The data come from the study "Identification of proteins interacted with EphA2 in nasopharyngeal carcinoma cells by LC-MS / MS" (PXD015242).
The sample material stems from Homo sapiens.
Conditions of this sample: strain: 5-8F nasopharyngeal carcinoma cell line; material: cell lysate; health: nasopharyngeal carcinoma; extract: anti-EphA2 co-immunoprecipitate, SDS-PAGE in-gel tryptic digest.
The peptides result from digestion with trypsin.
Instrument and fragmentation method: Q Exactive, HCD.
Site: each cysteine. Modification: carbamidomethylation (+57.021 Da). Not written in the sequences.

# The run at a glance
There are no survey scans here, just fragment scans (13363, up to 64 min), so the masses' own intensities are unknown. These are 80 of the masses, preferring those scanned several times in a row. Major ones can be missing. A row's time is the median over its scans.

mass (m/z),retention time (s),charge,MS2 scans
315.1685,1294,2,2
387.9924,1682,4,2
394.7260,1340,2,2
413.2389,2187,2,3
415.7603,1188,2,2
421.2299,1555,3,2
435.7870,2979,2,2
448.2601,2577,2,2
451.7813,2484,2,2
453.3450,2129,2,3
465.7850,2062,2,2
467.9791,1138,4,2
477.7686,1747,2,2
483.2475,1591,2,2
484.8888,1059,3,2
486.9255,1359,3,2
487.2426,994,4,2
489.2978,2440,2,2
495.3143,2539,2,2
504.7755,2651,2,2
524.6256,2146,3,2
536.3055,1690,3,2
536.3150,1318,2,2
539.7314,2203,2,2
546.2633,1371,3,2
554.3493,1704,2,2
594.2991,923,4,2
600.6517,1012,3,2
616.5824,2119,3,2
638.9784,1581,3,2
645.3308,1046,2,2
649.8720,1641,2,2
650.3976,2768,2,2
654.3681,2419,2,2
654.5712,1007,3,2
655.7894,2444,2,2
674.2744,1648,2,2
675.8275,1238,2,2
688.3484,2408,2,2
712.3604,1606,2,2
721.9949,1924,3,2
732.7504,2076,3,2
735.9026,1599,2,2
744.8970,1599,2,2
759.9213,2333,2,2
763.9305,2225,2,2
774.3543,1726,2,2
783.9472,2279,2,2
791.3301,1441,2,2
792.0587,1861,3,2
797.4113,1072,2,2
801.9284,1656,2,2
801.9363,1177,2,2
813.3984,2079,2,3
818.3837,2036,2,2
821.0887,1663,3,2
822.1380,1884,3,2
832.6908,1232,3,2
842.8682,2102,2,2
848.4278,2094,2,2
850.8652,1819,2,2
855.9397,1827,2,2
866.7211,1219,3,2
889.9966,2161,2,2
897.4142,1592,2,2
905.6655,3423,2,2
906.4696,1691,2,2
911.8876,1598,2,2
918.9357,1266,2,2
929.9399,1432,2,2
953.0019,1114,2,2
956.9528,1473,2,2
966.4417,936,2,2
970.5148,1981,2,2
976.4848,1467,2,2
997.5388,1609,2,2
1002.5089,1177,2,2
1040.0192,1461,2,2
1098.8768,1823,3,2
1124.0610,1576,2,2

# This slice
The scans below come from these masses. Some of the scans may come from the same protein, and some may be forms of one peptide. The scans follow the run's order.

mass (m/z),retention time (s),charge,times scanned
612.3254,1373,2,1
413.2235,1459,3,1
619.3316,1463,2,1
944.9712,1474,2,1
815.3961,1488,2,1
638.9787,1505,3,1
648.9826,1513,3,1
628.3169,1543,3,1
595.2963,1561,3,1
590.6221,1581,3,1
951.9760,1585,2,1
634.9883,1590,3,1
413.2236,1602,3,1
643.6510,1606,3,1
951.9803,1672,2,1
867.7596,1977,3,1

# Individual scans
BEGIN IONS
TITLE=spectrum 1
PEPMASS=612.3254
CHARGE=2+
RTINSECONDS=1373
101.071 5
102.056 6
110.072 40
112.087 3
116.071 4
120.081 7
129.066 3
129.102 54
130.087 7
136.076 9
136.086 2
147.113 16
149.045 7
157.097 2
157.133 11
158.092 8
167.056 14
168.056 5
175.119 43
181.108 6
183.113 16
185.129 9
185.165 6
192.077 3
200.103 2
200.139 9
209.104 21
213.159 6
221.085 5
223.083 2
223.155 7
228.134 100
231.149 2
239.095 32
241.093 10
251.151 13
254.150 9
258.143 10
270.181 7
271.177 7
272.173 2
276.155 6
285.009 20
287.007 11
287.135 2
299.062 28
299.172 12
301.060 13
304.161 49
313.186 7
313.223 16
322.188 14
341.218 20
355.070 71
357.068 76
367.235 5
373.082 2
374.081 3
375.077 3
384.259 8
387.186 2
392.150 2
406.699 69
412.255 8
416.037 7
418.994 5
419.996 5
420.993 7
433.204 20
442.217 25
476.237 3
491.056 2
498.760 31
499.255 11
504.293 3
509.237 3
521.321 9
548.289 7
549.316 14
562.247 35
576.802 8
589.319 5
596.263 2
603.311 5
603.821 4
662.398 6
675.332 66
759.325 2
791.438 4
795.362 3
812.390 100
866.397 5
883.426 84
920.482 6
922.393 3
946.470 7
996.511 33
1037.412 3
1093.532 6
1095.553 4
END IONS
Peak identities:
- 101.07: a2
- 102.06: Imm-E
- 110.07: Imm-H
- 112.09: Imm-R-NH3
- 129.07: b2
- 129.10: internal GV-CO
- 157.10: internal GV
- 157.13: internal LA-CO
- 158.09: y1-NH3
- 175.12: y1
- 181.11: internal AH-CO
- 185.13: internal LA
- 185.17: internal VL-CO
- 200.14: a3
- 209.10: internal AH
- 213.16: internal VL
- 223.16: internal HL-CO
- 228.13: b3
- 251.15: internal HL
- 270.18: internal GVL
- 287.14: y2-NH3
- 304.16: y2
- 313.22: a4
- 322.19: internal LAH
- 341.22: b4
- 384.26: a5
- 406.70: y6^2
- 412.26: b5
- 433.20: y3
- 442.22: y7^2
- 498.76: y8^2
- 509.24: internal HLEE
- 521.32: a6
- 548.29: y9^2
- 549.32: b6
- 562.25: y4
- 576.80: y10^2
- 603.31: precursor-H2O^2
- 662.40: b7
- 675.33: y5
- 791.44: b8
- 795.36: y6-NH3
- 812.39: y6
- 866.40: y7-NH3
- 883.43: y7
- 920.48: b9
- 996.51: y8
Matches: {"AGVLAHLEEER": "99%"}
Source protein: Myosin-9 (MYH9, P35579) (or a close relative)

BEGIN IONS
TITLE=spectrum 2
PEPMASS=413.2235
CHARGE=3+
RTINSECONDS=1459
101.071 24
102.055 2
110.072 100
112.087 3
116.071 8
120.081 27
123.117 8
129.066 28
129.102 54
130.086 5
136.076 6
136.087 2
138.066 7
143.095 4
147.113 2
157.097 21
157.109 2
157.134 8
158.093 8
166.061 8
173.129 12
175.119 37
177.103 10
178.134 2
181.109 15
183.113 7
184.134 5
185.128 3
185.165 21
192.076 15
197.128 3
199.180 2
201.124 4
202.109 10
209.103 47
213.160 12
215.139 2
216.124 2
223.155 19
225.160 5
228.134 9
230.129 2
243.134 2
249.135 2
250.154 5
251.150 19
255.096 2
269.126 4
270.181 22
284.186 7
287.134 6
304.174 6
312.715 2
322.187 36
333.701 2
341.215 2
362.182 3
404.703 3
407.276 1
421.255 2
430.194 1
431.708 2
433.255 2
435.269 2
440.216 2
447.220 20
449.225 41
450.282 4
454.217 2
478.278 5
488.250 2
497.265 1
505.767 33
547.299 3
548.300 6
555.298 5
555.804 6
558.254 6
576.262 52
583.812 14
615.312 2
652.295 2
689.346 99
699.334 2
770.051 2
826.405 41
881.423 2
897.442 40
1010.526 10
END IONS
Compared with scan 1, the neutral mass is about 14.01 Da heavier. The peaks in common include that scan's b2, b3, b4 and y1. Shifted by that mass: that scan's y3 to 447.22, y4 to 576.26, y5 to 689.35, y6 to 826.41, y7 to 897.44.
Peak identities:
- 101.07: a2
- 102.06: Imm-E
- 110.07: Imm-H
- 112.09: Imm-R-NH3
- 129.07: b2
- 129.10: internal GV-CO
- 157.10: internal GV
- 157.11: y1-H2O
- 157.13: internal LA-CO
- 158.09: y1-NH3
- 175.12: y1
- 181.11: internal AH-CO
- 185.13: internal LA
- 185.17: internal VL-CO
- 209.10: internal AH
- 213.16: internal VL
- 215.14: internal LE-CO
- 223.16: internal HL-CO
- 228.13: b3
- 243.13: internal LE
- 251.15: internal HL
- 270.18: internal GVL
- 287.13: y2-NH3
- 322.19: internal LAH
- 341.22: b4
- 404.70: y6-H2O^2
- 421.26: internal VLAH
- 430.19: y3-NH3
- 435.27: internal LAHL
- 440.22: y7-H2O^2
- 447.22: y3
- 449.23: y7^2
- 505.77: y8^2
- 555.30: y9^2
- 555.80: y9^2+i
- 558.25: y4-H2O
- 576.26: y4
- 583.81: y10^2
- 689.35: y5
- 826.41: y6
- 897.44: y7
- 1010.53: y8
Matches: {"AGVLAHLEE[+14.0157]ER": "80%", "AGVLAHLEEE[+14.0157]R": "10%"}
Source protein: Myosin-9 (MYH9, P35579) (or a close relative)

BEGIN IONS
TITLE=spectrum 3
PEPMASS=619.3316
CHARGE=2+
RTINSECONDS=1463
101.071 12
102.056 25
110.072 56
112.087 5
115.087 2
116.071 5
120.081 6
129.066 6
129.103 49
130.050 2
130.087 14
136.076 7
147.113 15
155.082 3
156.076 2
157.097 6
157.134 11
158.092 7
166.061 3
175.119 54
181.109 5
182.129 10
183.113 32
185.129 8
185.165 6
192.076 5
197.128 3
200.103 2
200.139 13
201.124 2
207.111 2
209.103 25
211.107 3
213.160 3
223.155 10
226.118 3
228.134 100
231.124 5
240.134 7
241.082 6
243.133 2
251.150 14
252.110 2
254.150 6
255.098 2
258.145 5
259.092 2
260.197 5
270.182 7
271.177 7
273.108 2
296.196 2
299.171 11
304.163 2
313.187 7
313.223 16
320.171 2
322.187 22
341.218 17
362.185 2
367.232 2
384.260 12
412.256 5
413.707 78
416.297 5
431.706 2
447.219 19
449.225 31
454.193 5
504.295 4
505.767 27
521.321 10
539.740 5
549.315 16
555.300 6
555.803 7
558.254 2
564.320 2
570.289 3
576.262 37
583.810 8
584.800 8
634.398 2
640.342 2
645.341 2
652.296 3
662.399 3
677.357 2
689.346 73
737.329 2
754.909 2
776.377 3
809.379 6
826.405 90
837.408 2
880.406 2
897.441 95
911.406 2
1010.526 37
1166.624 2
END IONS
Relative to scan 1, this peptide measures about 14.01 Da heavier. Shared peaks include scan 1's b2, b3, b4, b5, b6, b7, y1 and y2. Moved by the same mass, divided by the ion's charge: that scan's y3 to 447.22, y4 to 576.26, y5 to 689.35, y6 to 826.41, y6^2 to 413.71.
Peak identities:
- 101.07: a2
- 102.06: Imm-E
- 110.07: Imm-H
- 112.09: Imm-R-NH3
- 129.07: b2
- 129.10: internal GV-CO
- 157.10: internal GV
- 157.13: internal LA-CO
- 158.09: y1-NH3
- 175.12: y1
- 181.11: internal AH-CO
- 185.13: internal LA
- 185.17: internal VL-CO
- 200.14: a3
- 209.10: internal AH
- 213.16: internal VL
- 223.16: internal HL-CO
- 228.13: b3
- 243.13: internal LE
- 251.15: internal HL
- 255.10: internal EE[+14.0157]-H2O
- 270.18: internal GVL
- 273.11: internal EE[+14.0157]
- 304.16: y2
- 313.22: a4
- 322.19: internal LAH
- 341.22: b4
- 384.26: a5
- 412.26: b5
- 413.71: y6^2
- 447.22: y3
- 449.23: y7^2
- 505.77: y8^2
- 521.32: a6
- 549.32: b6
- 555.30: y9^2
- 555.80: y9^2+i
- 558.25: y4-H2O
- 576.26: y4
- 583.81: y10^2
- 662.40: b7
- 689.35: y5
- 809.38: y6-NH3
- 826.41: y6
- 897.44: y7
- 1010.53: y8
- 1166.62: y10
Matches: {"AGVLAHLEE[+14.0157]ER": "80%", "AGVLAHLEEE[+14.0157]R": "10%"}
Source protein: Myosin-9 (MYH9, P35579) (or a close relative)

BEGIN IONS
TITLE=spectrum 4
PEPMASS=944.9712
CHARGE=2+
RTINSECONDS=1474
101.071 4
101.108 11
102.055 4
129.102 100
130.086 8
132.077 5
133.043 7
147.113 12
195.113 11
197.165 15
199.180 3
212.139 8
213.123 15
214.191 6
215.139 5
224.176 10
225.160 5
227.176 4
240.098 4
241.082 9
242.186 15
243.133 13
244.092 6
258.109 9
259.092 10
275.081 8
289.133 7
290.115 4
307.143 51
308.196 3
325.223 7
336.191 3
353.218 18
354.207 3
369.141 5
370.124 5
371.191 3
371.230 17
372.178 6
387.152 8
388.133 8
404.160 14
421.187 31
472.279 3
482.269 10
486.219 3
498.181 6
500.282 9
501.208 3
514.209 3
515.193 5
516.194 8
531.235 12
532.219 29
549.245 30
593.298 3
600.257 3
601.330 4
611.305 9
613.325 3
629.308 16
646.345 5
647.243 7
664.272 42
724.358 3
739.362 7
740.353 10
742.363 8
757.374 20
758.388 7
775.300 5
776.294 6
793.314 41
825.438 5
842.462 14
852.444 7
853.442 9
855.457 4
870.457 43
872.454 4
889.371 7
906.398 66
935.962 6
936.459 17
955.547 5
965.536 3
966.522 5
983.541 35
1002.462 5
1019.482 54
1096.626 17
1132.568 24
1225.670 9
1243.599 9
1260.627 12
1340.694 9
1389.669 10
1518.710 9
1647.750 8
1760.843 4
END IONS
Peak identities:
- 101.07: Imm-Q
- 101.11: a1
- 102.06: Imm-E
- 129.10: y1-H2O
- 130.09: y1-NH3
- 133.04: Imm-C(cam)
- 147.11: y1
- 199.18: internal II-CO
- 214.19: a2
- 215.14: internal LE-CO
- 224.18: b2-H2O
- 225.16: b2-NH3
- 227.18: internal II
- 240.10: internal EQ-H2O
- 241.08: internal EE-H2O
- 242.19: b2
- 243.13: internal LE
- 244.09: internal DQ
- 258.11: internal EQ
- 259.09: internal EE
- 275.08: internal NC
- 289.13: y2-H2O
- 290.12: y2-NH3
- 307.14: y2
- 353.22: b3-H2O
- 369.14: internal EEQ-H2O
- 370.12: internal EEE-H2O
- 371.19: internal EQI
- 371.23: b3
- 372.18: internal LEE
- 387.15: internal EEQ
- 388.13: internal EEE
- 404.16: y3-NH3
- 421.19: y3
- 486.22: internal LEDQ
- 516.19: internal EEEQ
- 531.24: y4-H2O
- 532.22: y4-NH3
- 549.25: y4
- 611.31: b5-H2O
- 629.31: b5
- 647.24: y5-NH3
- 664.27: y5
- 739.36: b6-H2O
- 740.35: b6-NH3
- 757.37: b6
- 775.30: y6-H2O
- 776.29: y6-NH3
- 793.31: y6
- 842.46: a7
- 852.44: b7-H2O
- 870.46: b7
- 889.37: y7-NH3
- 906.40: y7
- 935.96: precursor-H2O^2
- 936.46: precursor-NH3^2
- 955.55: a8
- 965.54: b8-H2O
- 966.52: b8-NH3
- 983.54: b8
- 1002.46: y8-NH3
- 1019.48: y8
- 1096.63: b9
- 1132.57: y9
- 1225.67: b10
- 1243.60: y10-NH3
- 1260.63: y10
- 1340.69: b11
- 1389.67: y11
- 1518.71: y12
- 1647.75: y13
- 1760.84: y14
Matches: {"KLEEEQIILEDQNCK": "99%"}
Source protein: Myosin-9 (MYH9, P35579)

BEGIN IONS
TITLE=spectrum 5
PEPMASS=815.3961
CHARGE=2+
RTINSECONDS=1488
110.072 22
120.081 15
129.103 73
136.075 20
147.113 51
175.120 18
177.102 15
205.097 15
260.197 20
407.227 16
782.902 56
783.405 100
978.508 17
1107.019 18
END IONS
Peak identities:
- 120.08: Imm-F
- 129.10: y1-H2O
- 147.11: y1
- 177.10: a2
- 205.10: b2
- 260.20: y2
- 407.23: y3
- 978.51: y8
Matches: {"GFM[+15.9949]DGKQACVLM[+15.9949]IK": "90%"}
Source protein: Myosin-9 (MYH9, P35579)

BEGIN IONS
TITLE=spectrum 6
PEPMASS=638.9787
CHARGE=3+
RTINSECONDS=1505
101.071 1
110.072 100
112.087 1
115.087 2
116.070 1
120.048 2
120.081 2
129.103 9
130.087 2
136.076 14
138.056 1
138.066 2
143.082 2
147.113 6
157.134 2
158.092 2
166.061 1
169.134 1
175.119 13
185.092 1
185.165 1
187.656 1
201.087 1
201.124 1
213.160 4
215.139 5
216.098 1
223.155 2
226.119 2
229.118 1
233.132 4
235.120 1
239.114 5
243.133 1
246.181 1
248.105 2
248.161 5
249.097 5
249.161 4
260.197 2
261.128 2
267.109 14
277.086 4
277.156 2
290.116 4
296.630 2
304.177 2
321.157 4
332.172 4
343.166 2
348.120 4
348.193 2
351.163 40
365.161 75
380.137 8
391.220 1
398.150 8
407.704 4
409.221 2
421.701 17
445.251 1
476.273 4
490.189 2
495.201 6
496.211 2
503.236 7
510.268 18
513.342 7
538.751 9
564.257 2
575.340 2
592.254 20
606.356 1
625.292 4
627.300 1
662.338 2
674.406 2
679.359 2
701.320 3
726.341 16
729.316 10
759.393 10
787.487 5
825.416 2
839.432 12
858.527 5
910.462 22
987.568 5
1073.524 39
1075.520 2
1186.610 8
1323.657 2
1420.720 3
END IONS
Peak identities:
- 110.07: Imm-H
- 112.09: Imm-R-NH3
- 136.08: Imm-Y
- 158.09: y1-NH3
- 175.12: y1
- 215.14: internal IT
- 235.12: internal PH
- 239.11: a2
- 248.11: b4^2
- 249.10: b2-H2O
- 249.16: internal IY-CO
- 267.11: b2
- 277.16: internal IY
- 296.63: b5^2
- 321.16: y2-NH3
- 332.17: internal PPH
- 348.19: internal IYA
- 365.16: b6^2
- 380.14: b3-H2O
- 398.15: b3
- 409.22: y3
- 421.70: b7^2
- 495.20: b4
- 503.24: b8^2
- 510.27: y4
- 538.75: b9^2
- 564.26: a5
- 592.25: b5
- 625.29: y5
- 662.34: y11^2
- 679.36: internal PPHIYA
- 701.32: a6
- 726.34: y6
- 729.32: b6
- 759.39: y13^2
- 839.43: y7
- 910.46: y8
- 1073.52: y9
- 1186.61: y10
- 1323.66: y11
- 1420.72: y12
Matches: {"HEMPPHIYAITDTAYR": "99%"}
Source protein: Myosin-9 (MYH9, P35579)
Further peaks fit a co-eluting peptide: AAM[+15.9949]EALVVEVTK [z=2] - b2 143.08, y1 147.11, y2 248.16, b3 290.12, y4 476.27, y5 575.34, y6 674.41, y7 787.49, y8 858.53, y9 987.57

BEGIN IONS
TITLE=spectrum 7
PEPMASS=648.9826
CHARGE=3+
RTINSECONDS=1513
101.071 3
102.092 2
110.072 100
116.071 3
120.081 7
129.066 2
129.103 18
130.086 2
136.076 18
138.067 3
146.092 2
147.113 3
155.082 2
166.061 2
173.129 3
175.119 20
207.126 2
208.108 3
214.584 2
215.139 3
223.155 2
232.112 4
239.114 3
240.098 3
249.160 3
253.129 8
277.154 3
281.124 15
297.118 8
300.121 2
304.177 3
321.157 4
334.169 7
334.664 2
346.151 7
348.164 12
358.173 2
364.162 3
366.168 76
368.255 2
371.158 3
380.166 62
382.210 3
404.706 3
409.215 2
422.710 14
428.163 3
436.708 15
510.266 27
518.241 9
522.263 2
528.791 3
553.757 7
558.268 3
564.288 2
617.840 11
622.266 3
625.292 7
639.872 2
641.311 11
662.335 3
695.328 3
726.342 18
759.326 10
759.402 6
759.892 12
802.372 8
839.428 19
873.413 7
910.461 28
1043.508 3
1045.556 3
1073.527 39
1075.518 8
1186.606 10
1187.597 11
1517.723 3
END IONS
Relative to scan 6, the neutral mass is about 30.01 Da heavier. Recurring here: that scan's y4, y5, y6, y7, y8, y9, y10 and y11^2. Moved by the same mass, divided by the ion's charge: scan 6's b3 to 428.16, b5 to 622.27, b6 to 759.33, b6^2 to 380.17, b7^2 to 436.71.
Peak identities:
- 110.07: Imm-H
- 136.08: Imm-Y
- 175.12: y1
- 214.58: b3^2
- 215.14: internal IT
- 249.16: internal IY-CO
- 253.13: a2
- 277.15: internal IY
- 281.12: b2
- 321.16: y2-NH3
- 364.16: b3-CH4SO
- 371.16: b6-H2O^2
- 380.17: b6^2
- 409.22: y3
- 428.16: b3
- 436.71: b7^2
- 510.27: y4
- 518.24: b8^2
- 553.76: b9^2
- 558.27: b5-CH4SO
- 622.27: b5
- 625.29: y5
- 662.34: y11^2
- 695.33: b6-CH4SO
- 726.34: y6
- 759.33: b6
- 839.43: y7
- 910.46: y8
- 1073.53: y9
- 1186.61: y10
Matches: {"HE[+14.0157]M[+15.9949]PPHIYAITDTAYR": "90%"}
Source protein: Myosin-9 (MYH9, P35579)

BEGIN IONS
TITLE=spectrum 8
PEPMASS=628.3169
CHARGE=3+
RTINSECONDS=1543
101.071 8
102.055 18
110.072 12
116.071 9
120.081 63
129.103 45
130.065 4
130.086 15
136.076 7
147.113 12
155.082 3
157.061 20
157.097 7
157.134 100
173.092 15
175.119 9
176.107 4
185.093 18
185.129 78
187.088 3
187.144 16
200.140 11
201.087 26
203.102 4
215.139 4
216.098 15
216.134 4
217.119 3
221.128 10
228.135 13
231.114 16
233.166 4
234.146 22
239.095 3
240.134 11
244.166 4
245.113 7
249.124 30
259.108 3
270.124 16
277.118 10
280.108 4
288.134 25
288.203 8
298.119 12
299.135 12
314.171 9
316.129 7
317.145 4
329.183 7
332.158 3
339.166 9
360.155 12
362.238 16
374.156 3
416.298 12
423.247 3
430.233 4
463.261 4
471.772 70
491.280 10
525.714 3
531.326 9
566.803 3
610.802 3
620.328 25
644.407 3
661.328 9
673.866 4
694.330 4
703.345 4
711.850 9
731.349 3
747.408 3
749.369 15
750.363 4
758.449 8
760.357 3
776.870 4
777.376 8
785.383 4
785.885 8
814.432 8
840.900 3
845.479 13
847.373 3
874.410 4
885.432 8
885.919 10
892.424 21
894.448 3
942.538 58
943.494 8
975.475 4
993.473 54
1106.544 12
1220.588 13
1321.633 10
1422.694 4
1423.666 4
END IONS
Peak identities:
- 102.06: Imm-E
- 120.08: Imm-F
- 129.10: y1-H2O
- 130.09: y1-NH3
- 147.11: y1
- 157.13: a2
- 173.09: internal AE-CO
- 185.09: internal TT-H2O
- 185.13: b2
- 187.14: internal LT-CO
- 200.14: internal NL-CO
- 201.09: internal AE
- 203.10: internal TT
- 215.14: internal LT
- 216.10: internal TN
- 216.13: y2-H2O
- 217.12: y2-NH3
- 221.13: internal FT-CO
- 228.14: internal NL
- 231.11: internal FT-H2O
- 234.15: y2
- 245.11: internal TE[+14.0157]
- 249.12: internal FT
- 259.11: internal EF-H2O
- 277.12: internal EF
- 299.14: internal TTN-H2O
- 314.17: b3
- 317.15: internal TTN
- 329.18: internal TNL
- 362.24: y3
- 374.16: internal TE[+14.0157]E
- 491.28: y4
- 610.80: y10^2
- 620.33: y5
- 661.33: y11^2
- 703.35: y12-NH3^2
- 711.85: y12^2
- 731.35: y6-H2O
- 749.37: y6
- 760.36: b7-NH3
- 776.87: y13-NH3^2
- 777.38: b7
- 785.38: y13^2
- 840.90: y14-H2O^2
- 874.41: y7-H2O
- 885.43: y15^2
- 892.42: y7
- 975.48: y8-H2O
- 993.47: y8
- 1106.54: y9
- 1220.59: y10
- 1321.63: y11
- 1422.69: y12
Matches: {"IAEFTTNLTE[+14.0157]EEEKSK": "90%"}
Source protein: Myosin-9 (MYH9, P35579)

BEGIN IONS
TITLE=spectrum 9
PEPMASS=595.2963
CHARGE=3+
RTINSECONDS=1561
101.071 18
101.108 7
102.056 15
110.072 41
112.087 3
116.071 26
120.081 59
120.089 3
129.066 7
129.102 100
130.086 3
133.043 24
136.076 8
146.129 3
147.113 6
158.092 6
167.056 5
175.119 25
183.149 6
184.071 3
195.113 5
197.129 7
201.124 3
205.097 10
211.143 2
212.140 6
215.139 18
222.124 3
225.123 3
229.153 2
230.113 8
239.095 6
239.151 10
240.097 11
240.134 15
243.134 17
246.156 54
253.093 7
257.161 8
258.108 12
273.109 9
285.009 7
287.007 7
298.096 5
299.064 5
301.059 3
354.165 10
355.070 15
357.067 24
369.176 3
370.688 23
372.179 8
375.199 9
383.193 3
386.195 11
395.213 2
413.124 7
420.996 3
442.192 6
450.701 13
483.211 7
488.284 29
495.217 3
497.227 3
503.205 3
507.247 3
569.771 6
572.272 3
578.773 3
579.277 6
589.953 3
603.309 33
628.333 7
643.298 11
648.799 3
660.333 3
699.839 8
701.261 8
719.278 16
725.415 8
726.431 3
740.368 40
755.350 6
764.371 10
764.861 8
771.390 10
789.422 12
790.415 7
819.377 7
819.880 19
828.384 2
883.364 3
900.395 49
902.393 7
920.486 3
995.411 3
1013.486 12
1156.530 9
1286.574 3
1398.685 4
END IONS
Peak identities:
- 101.07: Imm-Q
- 101.11: a1
- 102.06: Imm-E
- 110.07: Imm-H
- 112.09: Imm-R-NH3
- 120.08: b2-H2O^2
- 133.04: Imm-C(cam)
- 158.09: y1-NH3
- 175.12: y1
- 215.14: internal EL-CO
- 225.12: internal EL-H2O
- 230.11: internal QE-CO
- 239.15: b2-H2O
- 240.10: internal QE-H2O
- 240.13: b2-NH3
- 243.13: internal EL
- 246.16: y2
- 253.09: internal HD
- 257.16: b2
- 258.11: internal QE
- 273.11: internal EE[+14.0157]
- 298.10: internal CH
- 354.17: internal ELE-H2O
- 369.18: b3-NH3
- 370.69: y6^2
- 372.18: internal ELE
- 375.20: y3
- 386.20: b6^2
- 413.12: internal CHD
- 442.19: y7-NH3^2
- 450.70: y7^2
- 488.28: y4
- 495.22: internal HDLE
- 507.25: y8^2
- 569.77: y9-H2O^2
- 578.77: y9^2
- 603.31: y5
- 628.33: b5
- 643.30: y10^2
- 648.80: b10^2
- 699.84: y11^2
- 740.37: y6
- 755.35: y12-H2O^2
- 771.39: b6
- 819.38: y13-H2O^2
- 819.88: y13-NH3^2
- 828.38: y13^2
- 883.36: y7-NH3
- 900.40: y7
- 1013.49: y8
- 1156.53: y9
- 1398.69: y11
Matches: {"KQELEE[+14.0157]ICHDLEAR": "90%"}
Source protein: Myosin-9 (MYH9, P35579)

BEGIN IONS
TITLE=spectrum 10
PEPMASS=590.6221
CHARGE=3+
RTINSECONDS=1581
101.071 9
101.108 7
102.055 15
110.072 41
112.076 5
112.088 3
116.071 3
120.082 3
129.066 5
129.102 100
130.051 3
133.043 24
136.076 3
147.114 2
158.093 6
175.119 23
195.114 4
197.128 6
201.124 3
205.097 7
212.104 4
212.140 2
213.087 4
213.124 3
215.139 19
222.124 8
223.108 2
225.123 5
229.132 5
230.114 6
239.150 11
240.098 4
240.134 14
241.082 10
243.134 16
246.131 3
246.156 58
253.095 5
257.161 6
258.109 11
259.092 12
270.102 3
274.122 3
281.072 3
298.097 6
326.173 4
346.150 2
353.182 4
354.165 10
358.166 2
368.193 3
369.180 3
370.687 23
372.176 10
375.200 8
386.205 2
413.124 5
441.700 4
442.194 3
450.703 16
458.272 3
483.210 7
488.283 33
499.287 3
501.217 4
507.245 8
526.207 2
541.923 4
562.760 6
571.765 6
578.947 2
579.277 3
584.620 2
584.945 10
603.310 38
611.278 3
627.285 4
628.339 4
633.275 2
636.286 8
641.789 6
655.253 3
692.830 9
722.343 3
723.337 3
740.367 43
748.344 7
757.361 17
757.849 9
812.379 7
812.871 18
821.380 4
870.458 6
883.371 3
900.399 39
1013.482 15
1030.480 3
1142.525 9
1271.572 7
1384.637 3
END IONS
Relative to scan 9, this peptide measures about 14.02 Da lighter. The peaks in common include scan 9's y4, y5, y6, y6^2, y7, y7^2, y8 and y8^2. Shifted by that mass, divided by the ion's charge: scan 9's b10^2 to 641.79, y9 to 1142.53, y9^2 to 571.77, y10^2 to 636.29, y11^2 to 692.83.
Peak identities:
- 101.07: Imm-Q
- 101.11: a1
- 102.06: Imm-E
- 110.07: Imm-H
- 112.09: Imm-R-NH3
- 133.04: Imm-C(cam)
- 158.09: y1-NH3
- 175.12: y1
- 215.14: internal EL-CO
- 225.12: internal EL-H2O
- 229.13: y2-NH3
- 230.11: internal QE-CO
- 239.15: b2-H2O
- 240.10: internal QE-H2O
- 240.13: b2-NH3
- 241.08: internal EE-H2O
- 243.13: internal EL
- 246.16: y2
- 253.10: internal HD
- 257.16: b2
- 258.11: internal QE
- 259.09: internal EE
- 270.10: internal CH-CO
- 274.12: internal IC
- 298.10: internal CH
- 354.17: internal ELE-H2O
- 368.19: b3-H2O
- 369.18: b3-NH3
- 370.69: y6^2
- 372.18: internal ELE
- 375.20: y3
- 386.21: b3
- 413.12: internal CHD
- 441.70: y7-H2O^2
- 442.19: y7-NH3^2
- 450.70: y7^2
- 488.28: y4
- 499.29: b4
- 501.22: internal ELEE
- 507.25: y8^2
- 526.21: internal ICHD
- 562.76: y9-H2O^2
- 571.77: y9^2
- 584.62: precursor-H2O^3
- 584.95: precursor-NH3^3
- 603.31: y5
- 627.29: y10-H2O^2
- 633.28: b10-NH3^2
- 636.29: y10^2
- 641.79: b10^2
- 692.83: y11^2
- 723.34: y6-NH3
- 740.37: y6
- 748.34: y12-H2O^2
- 812.38: y13-H2O^2
- 812.87: y13-NH3^2
- 821.38: y13^2
- 870.46: b7
- 883.37: y7-NH3
- 900.40: y7
- 1013.48: y8
- 1030.48: b8
- 1142.53: y9
- 1271.57: y10
Matches: {"KQELEEICHDLEAR": "99%"}
Source protein: Myosin-9 (MYH9, P35579)

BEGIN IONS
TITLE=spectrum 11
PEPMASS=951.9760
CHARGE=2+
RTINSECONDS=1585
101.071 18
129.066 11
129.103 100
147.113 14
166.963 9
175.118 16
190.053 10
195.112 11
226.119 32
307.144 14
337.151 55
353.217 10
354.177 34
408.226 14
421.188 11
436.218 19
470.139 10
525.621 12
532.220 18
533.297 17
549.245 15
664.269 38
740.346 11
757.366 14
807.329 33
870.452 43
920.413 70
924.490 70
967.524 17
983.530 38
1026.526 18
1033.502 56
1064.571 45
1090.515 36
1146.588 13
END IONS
Relative to scan 4, this peptide measures about 14.01 Da heavier. Recurring here: scan 4's b6, b7, b8, y1, y2, y3, y4 and y5. Shifted by that mass: scan 4's y6 to 807.33, y7 to 920.41, y8 to 1033.50, y9 to 1146.59.
Peak identities:
- 101.07: Imm-Q
- 129.10: y1-H2O
- 147.11: y1
- 307.14: y2
- 353.22: b3-H2O
- 421.19: y3
- 532.22: y4-NH3
- 549.25: y4
- 664.27: y5
- 740.35: b6-NH3
- 757.37: b6
- 807.33: y6
- 870.45: b7
- 920.41: y7
- 983.53: b8
- 1033.50: y8
- 1146.59: y9
Matches: {"KLEEEQIILE[+14.0157]DQNCK": "90%"}
Source protein: Myosin-9 (MYH9, P35579)

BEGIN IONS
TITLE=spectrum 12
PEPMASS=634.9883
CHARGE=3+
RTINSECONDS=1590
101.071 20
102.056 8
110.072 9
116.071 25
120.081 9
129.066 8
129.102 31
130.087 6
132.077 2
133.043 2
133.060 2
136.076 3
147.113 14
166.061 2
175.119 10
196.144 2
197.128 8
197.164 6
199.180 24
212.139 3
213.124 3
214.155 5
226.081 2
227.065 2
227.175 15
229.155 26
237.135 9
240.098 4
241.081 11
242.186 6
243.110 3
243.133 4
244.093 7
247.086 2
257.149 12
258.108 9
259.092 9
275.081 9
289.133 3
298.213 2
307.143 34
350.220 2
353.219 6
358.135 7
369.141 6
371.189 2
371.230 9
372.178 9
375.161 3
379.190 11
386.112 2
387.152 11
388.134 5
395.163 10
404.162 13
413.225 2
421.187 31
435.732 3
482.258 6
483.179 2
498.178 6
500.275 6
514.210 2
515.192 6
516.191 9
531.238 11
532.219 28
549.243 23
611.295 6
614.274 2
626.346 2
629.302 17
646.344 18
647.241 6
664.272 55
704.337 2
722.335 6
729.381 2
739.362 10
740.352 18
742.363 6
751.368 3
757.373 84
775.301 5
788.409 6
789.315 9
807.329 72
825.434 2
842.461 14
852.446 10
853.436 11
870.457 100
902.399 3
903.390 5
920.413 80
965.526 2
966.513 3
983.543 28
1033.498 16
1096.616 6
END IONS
Same neutral mass as scan 11, at another charge and at about the same time. Shared peaks include that scan's y1, y2, y3, y4, y5, y6, y7 and y8.
Peak identities:
- 101.07: Imm-Q
- 102.06: Imm-E
- 129.10: y1-H2O
- 130.09: y1-NH3
- 133.04: Imm-C(cam)
- 147.11: y1
- 199.18: internal II-CO
- 227.18: internal II
- 229.16: internal LE[+14.0157]-CO
- 240.10: internal EQ-H2O
- 241.08: internal EE-H2O
- 242.19: b2
- 243.11: internal QN
- 243.13: internal LE
- 244.09: internal DQ
- 247.09: internal NC-CO
- 257.15: internal LE[+14.0157]
- 258.11: internal EQ
- 259.09: internal EE
- 275.08: internal NC
- 289.13: y2-H2O
- 307.14: y2
- 353.22: b3-H2O
- 358.14: internal DQN
- 369.14: internal EEQ-H2O
- 371.23: b3
- 372.18: internal LEE
- 379.19: b6^2
- 387.15: internal EEQ
- 388.13: internal EEE
- 395.16: y6-H2O^2
- 421.19: y3
- 435.73: b7^2
- 482.26: b4-H2O
- 500.28: b4
- 516.19: internal EEEQ
- 531.24: y4-H2O
- 532.22: y4-NH3
- 549.24: y4
- 647.24: y5-NH3
- 664.27: y5
- 729.38: a6
- 739.36: b6-H2O
- 740.35: b6-NH3
- 757.37: b6
- 789.32: y6-H2O
- 807.33: y6
- 842.46: a7
- 852.45: b7-H2O
- 853.44: b7-NH3
- 870.46: b7
- 902.40: y7-H2O
- 903.39: y7-NH3
- 920.41: y7
- 965.53: b8-H2O
- 966.51: b8-NH3
- 983.54: b8
- 1033.50: y8
- 1096.62: b9
Matches: {"KLEEEQIILE[+14.0157]DQNCK": "90%"}
Source protein: Myosin-9 (MYH9, P35579)

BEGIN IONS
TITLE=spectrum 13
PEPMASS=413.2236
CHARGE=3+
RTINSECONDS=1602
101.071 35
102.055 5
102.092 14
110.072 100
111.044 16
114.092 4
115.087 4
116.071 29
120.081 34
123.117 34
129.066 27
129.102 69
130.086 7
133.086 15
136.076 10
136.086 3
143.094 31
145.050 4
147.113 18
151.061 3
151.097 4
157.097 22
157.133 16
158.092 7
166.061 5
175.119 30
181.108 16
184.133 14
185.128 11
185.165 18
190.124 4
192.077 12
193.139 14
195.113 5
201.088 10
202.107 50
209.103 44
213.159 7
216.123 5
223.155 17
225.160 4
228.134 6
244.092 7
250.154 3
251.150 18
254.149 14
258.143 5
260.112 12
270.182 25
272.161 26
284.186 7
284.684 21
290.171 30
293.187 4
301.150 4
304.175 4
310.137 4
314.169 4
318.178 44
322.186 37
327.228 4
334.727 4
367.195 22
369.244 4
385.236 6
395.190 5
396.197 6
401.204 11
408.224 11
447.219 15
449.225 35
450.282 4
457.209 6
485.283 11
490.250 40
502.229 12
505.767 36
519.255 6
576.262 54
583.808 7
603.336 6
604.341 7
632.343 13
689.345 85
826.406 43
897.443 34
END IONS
Relative to scan 1, the neutral mass is about 14.01 Da heavier. The peaks in common include that scan's b2, b3 and y1. Moved by the same mass: that scan's y2 to 318.18, y3 to 447.22, y4 to 576.26, y5 to 689.35, y6 to 826.41.
Peak identities:
- 101.07: a2
- 102.06: Imm-E
- 110.07: Imm-H
- 129.07: b2
- 158.09: y1-NH3
- 175.12: y1
- 228.13: b3
- 270.18: internal GVL
- 301.15: y2-NH3
- 318.18: y2
- 322.19: internal LAH
- 447.22: y3
- 449.23: y7^2
- 505.77: y8^2
- 576.26: y4
- 583.81: y10^2
- 689.35: y5
- 826.41: y6
- 897.44: y7
Matches: {"AGVLAHLEEE[+14.0157]R": "90%"}
Source protein: Myosin-9 (MYH9, P35579) (or a close relative)

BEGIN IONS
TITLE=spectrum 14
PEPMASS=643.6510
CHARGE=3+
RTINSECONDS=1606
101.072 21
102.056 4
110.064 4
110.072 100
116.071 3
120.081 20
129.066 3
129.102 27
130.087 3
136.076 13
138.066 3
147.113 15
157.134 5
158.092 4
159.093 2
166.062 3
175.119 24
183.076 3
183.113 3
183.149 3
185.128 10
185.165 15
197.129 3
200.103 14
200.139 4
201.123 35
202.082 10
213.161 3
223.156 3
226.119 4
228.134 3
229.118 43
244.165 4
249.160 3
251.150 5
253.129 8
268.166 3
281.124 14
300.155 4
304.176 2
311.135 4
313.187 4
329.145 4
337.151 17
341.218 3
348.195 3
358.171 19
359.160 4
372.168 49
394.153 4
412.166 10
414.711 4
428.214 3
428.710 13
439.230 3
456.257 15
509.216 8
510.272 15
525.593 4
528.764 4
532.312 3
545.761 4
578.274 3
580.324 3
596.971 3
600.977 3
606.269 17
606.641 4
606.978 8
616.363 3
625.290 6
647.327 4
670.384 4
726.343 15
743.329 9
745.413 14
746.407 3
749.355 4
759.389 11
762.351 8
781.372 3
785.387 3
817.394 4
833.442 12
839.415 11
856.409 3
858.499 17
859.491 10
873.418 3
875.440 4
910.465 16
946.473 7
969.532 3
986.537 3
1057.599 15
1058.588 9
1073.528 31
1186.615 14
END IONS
Relative to scan 6, the neutral mass is about 14.02 Da heavier. Recurring here: that scan's y4, y5, y6, y7, y8, y9, y10 and y13^2. Moved by the same mass: that scan's b2 to 281.12, b3 to 412.17, b4 to 509.22, b5 to 606.27, b6 to 743.33.
Peak identities:
- 110.07: Imm-H
- 136.08: Imm-Y
- 157.13: internal AI-CO
- 158.09: y1-NH3
- 175.12: y1
- 185.13: internal AI
- 223.16: internal HI-CO
- 251.15: internal HI
- 253.13: a2
- 281.12: b2
- 372.17: b6^2
- 394.15: b3-H2O
- 412.17: b3
- 428.71: b7^2
- 509.22: b4
- 510.27: y4
- 545.76: b9^2
- 578.27: a5
- 606.27: b5
- 625.29: y5
- 726.34: y6
- 743.33: b6
- 759.39: y13^2
- 839.42: y7
- 856.41: b7
- 910.47: y8
- 1073.53: y9
- 1186.62: y10
Matches: {"HE[+14.0157]MPPHIYAITDTAYR": "90%"}
Source protein: Myosin-9 (MYH9, P35579)

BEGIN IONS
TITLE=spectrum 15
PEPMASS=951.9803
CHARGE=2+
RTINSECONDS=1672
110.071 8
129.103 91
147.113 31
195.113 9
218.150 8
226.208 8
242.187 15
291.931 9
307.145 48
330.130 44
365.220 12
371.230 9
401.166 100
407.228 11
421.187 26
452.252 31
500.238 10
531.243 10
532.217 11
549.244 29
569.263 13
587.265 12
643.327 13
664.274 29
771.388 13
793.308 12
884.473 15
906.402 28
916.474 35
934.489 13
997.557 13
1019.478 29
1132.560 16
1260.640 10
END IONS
Peak identities:
- 129.10: y1-H2O
- 147.11: y1
- 242.19: b2
- 307.15: y2
- 371.23: b3
- 401.17: internal E[+14.0157]EQ
- 421.19: y3
- 532.22: y4-NH3
- 549.24: y4
- 643.33: b5
- 664.27: y5
- 771.39: b6
- 793.31: y6
- 884.47: b7
- 906.40: y7
- 997.56: b8
- 1019.48: y8
- 1132.56: y9
- 1260.64: y10
Matches: {"KLEE[+14.0157]EQIILEDQNCK": "45%", "KLEEE[+14.0157]QIILEDQNCK": "45%", "something else": "10%"}
Source protein: Myosin-9 (MYH9, P35579)

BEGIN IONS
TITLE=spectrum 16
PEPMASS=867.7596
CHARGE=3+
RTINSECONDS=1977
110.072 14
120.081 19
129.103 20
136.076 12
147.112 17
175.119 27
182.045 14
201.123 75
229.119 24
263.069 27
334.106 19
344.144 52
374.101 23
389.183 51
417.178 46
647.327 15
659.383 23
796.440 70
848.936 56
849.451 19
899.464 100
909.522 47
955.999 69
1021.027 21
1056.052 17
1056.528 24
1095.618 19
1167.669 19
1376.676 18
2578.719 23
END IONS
Peak identities:
- 110.07: Imm-H
- 175.12: y1
- 201.12: a2
- 229.12: b2
- 263.07: internal DM[+15.9949]
- 334.11: internal DM[+15.9949]A
- 344.14: b3
- 659.38: y5
- 796.44: y6
- 848.94: y14^2
- 899.46: y15^2
- 909.52: y7
- 956.00: y16^2
- 1056.05: y18^2
- 1095.62: y9
Matches: {"VEDM[+15.9949]AELTCLNE[+14.0157]ASVLHNLKER": "85%", "something else": "15%"}
Source protein: Myosin-9 (MYH9, P35579)

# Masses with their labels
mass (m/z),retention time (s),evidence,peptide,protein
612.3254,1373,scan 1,AGVLAHLEEER,MYH9 (or a close relative)
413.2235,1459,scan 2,AGVLAHLEE[+14.0157]ER (site uncertain),MYH9 (or a close relative)
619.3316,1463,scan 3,AGVLAHLEE[+14.0157]ER (site uncertain),MYH9 (or a close relative)
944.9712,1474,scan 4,KLEEEQIILEDQNCK,MYH9
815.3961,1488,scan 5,GFM[+15.9949]DGKQACVLM[+15.9949]IK,MYH9
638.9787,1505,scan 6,HEMPPHIYAITDTAYR,MYH9
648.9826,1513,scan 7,HE[+14.0157]M[+15.9949]PPHIYAITDTAYR,MYH9
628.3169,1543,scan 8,IAEFTTNLTE[+14.0157]EEEKSK,MYH9
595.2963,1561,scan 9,KQELEE[+14.0157]ICHDLEAR,MYH9
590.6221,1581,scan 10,KQELEEICHDLEAR,MYH9
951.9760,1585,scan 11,KLEEEQIILE[+14.0157]DQNCK,MYH9
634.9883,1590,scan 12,KLEEEQIILE[+14.0157]DQNCK,MYH9
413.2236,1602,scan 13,AGVLAHLEEE[+14.0157]R,MYH9 (or a close relative)
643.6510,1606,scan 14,HE[+14.0157]MPPHIYAITDTAYR,MYH9
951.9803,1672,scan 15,KLEE[+14.0157]EQIILEDQNCK (site uncertain),MYH9
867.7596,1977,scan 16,VEDM[+15.9949]AELTCLNE[+14.0157]ASVLHNLKER,MYH9

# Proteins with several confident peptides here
- Scans 1, 2, 3, 4, 5, 6, 7, 8, 9, 10, 11, 12, 13, 14, 15 and 16: 7 peptides of Myosin-9 (MYH9, P35579). These scans cover residues 83-104, 144-159, 732-745, 765-775, 910-923, 975-989 and 1001-1016 of its 1960 residues. 1 of the peptides could also come from a close relative.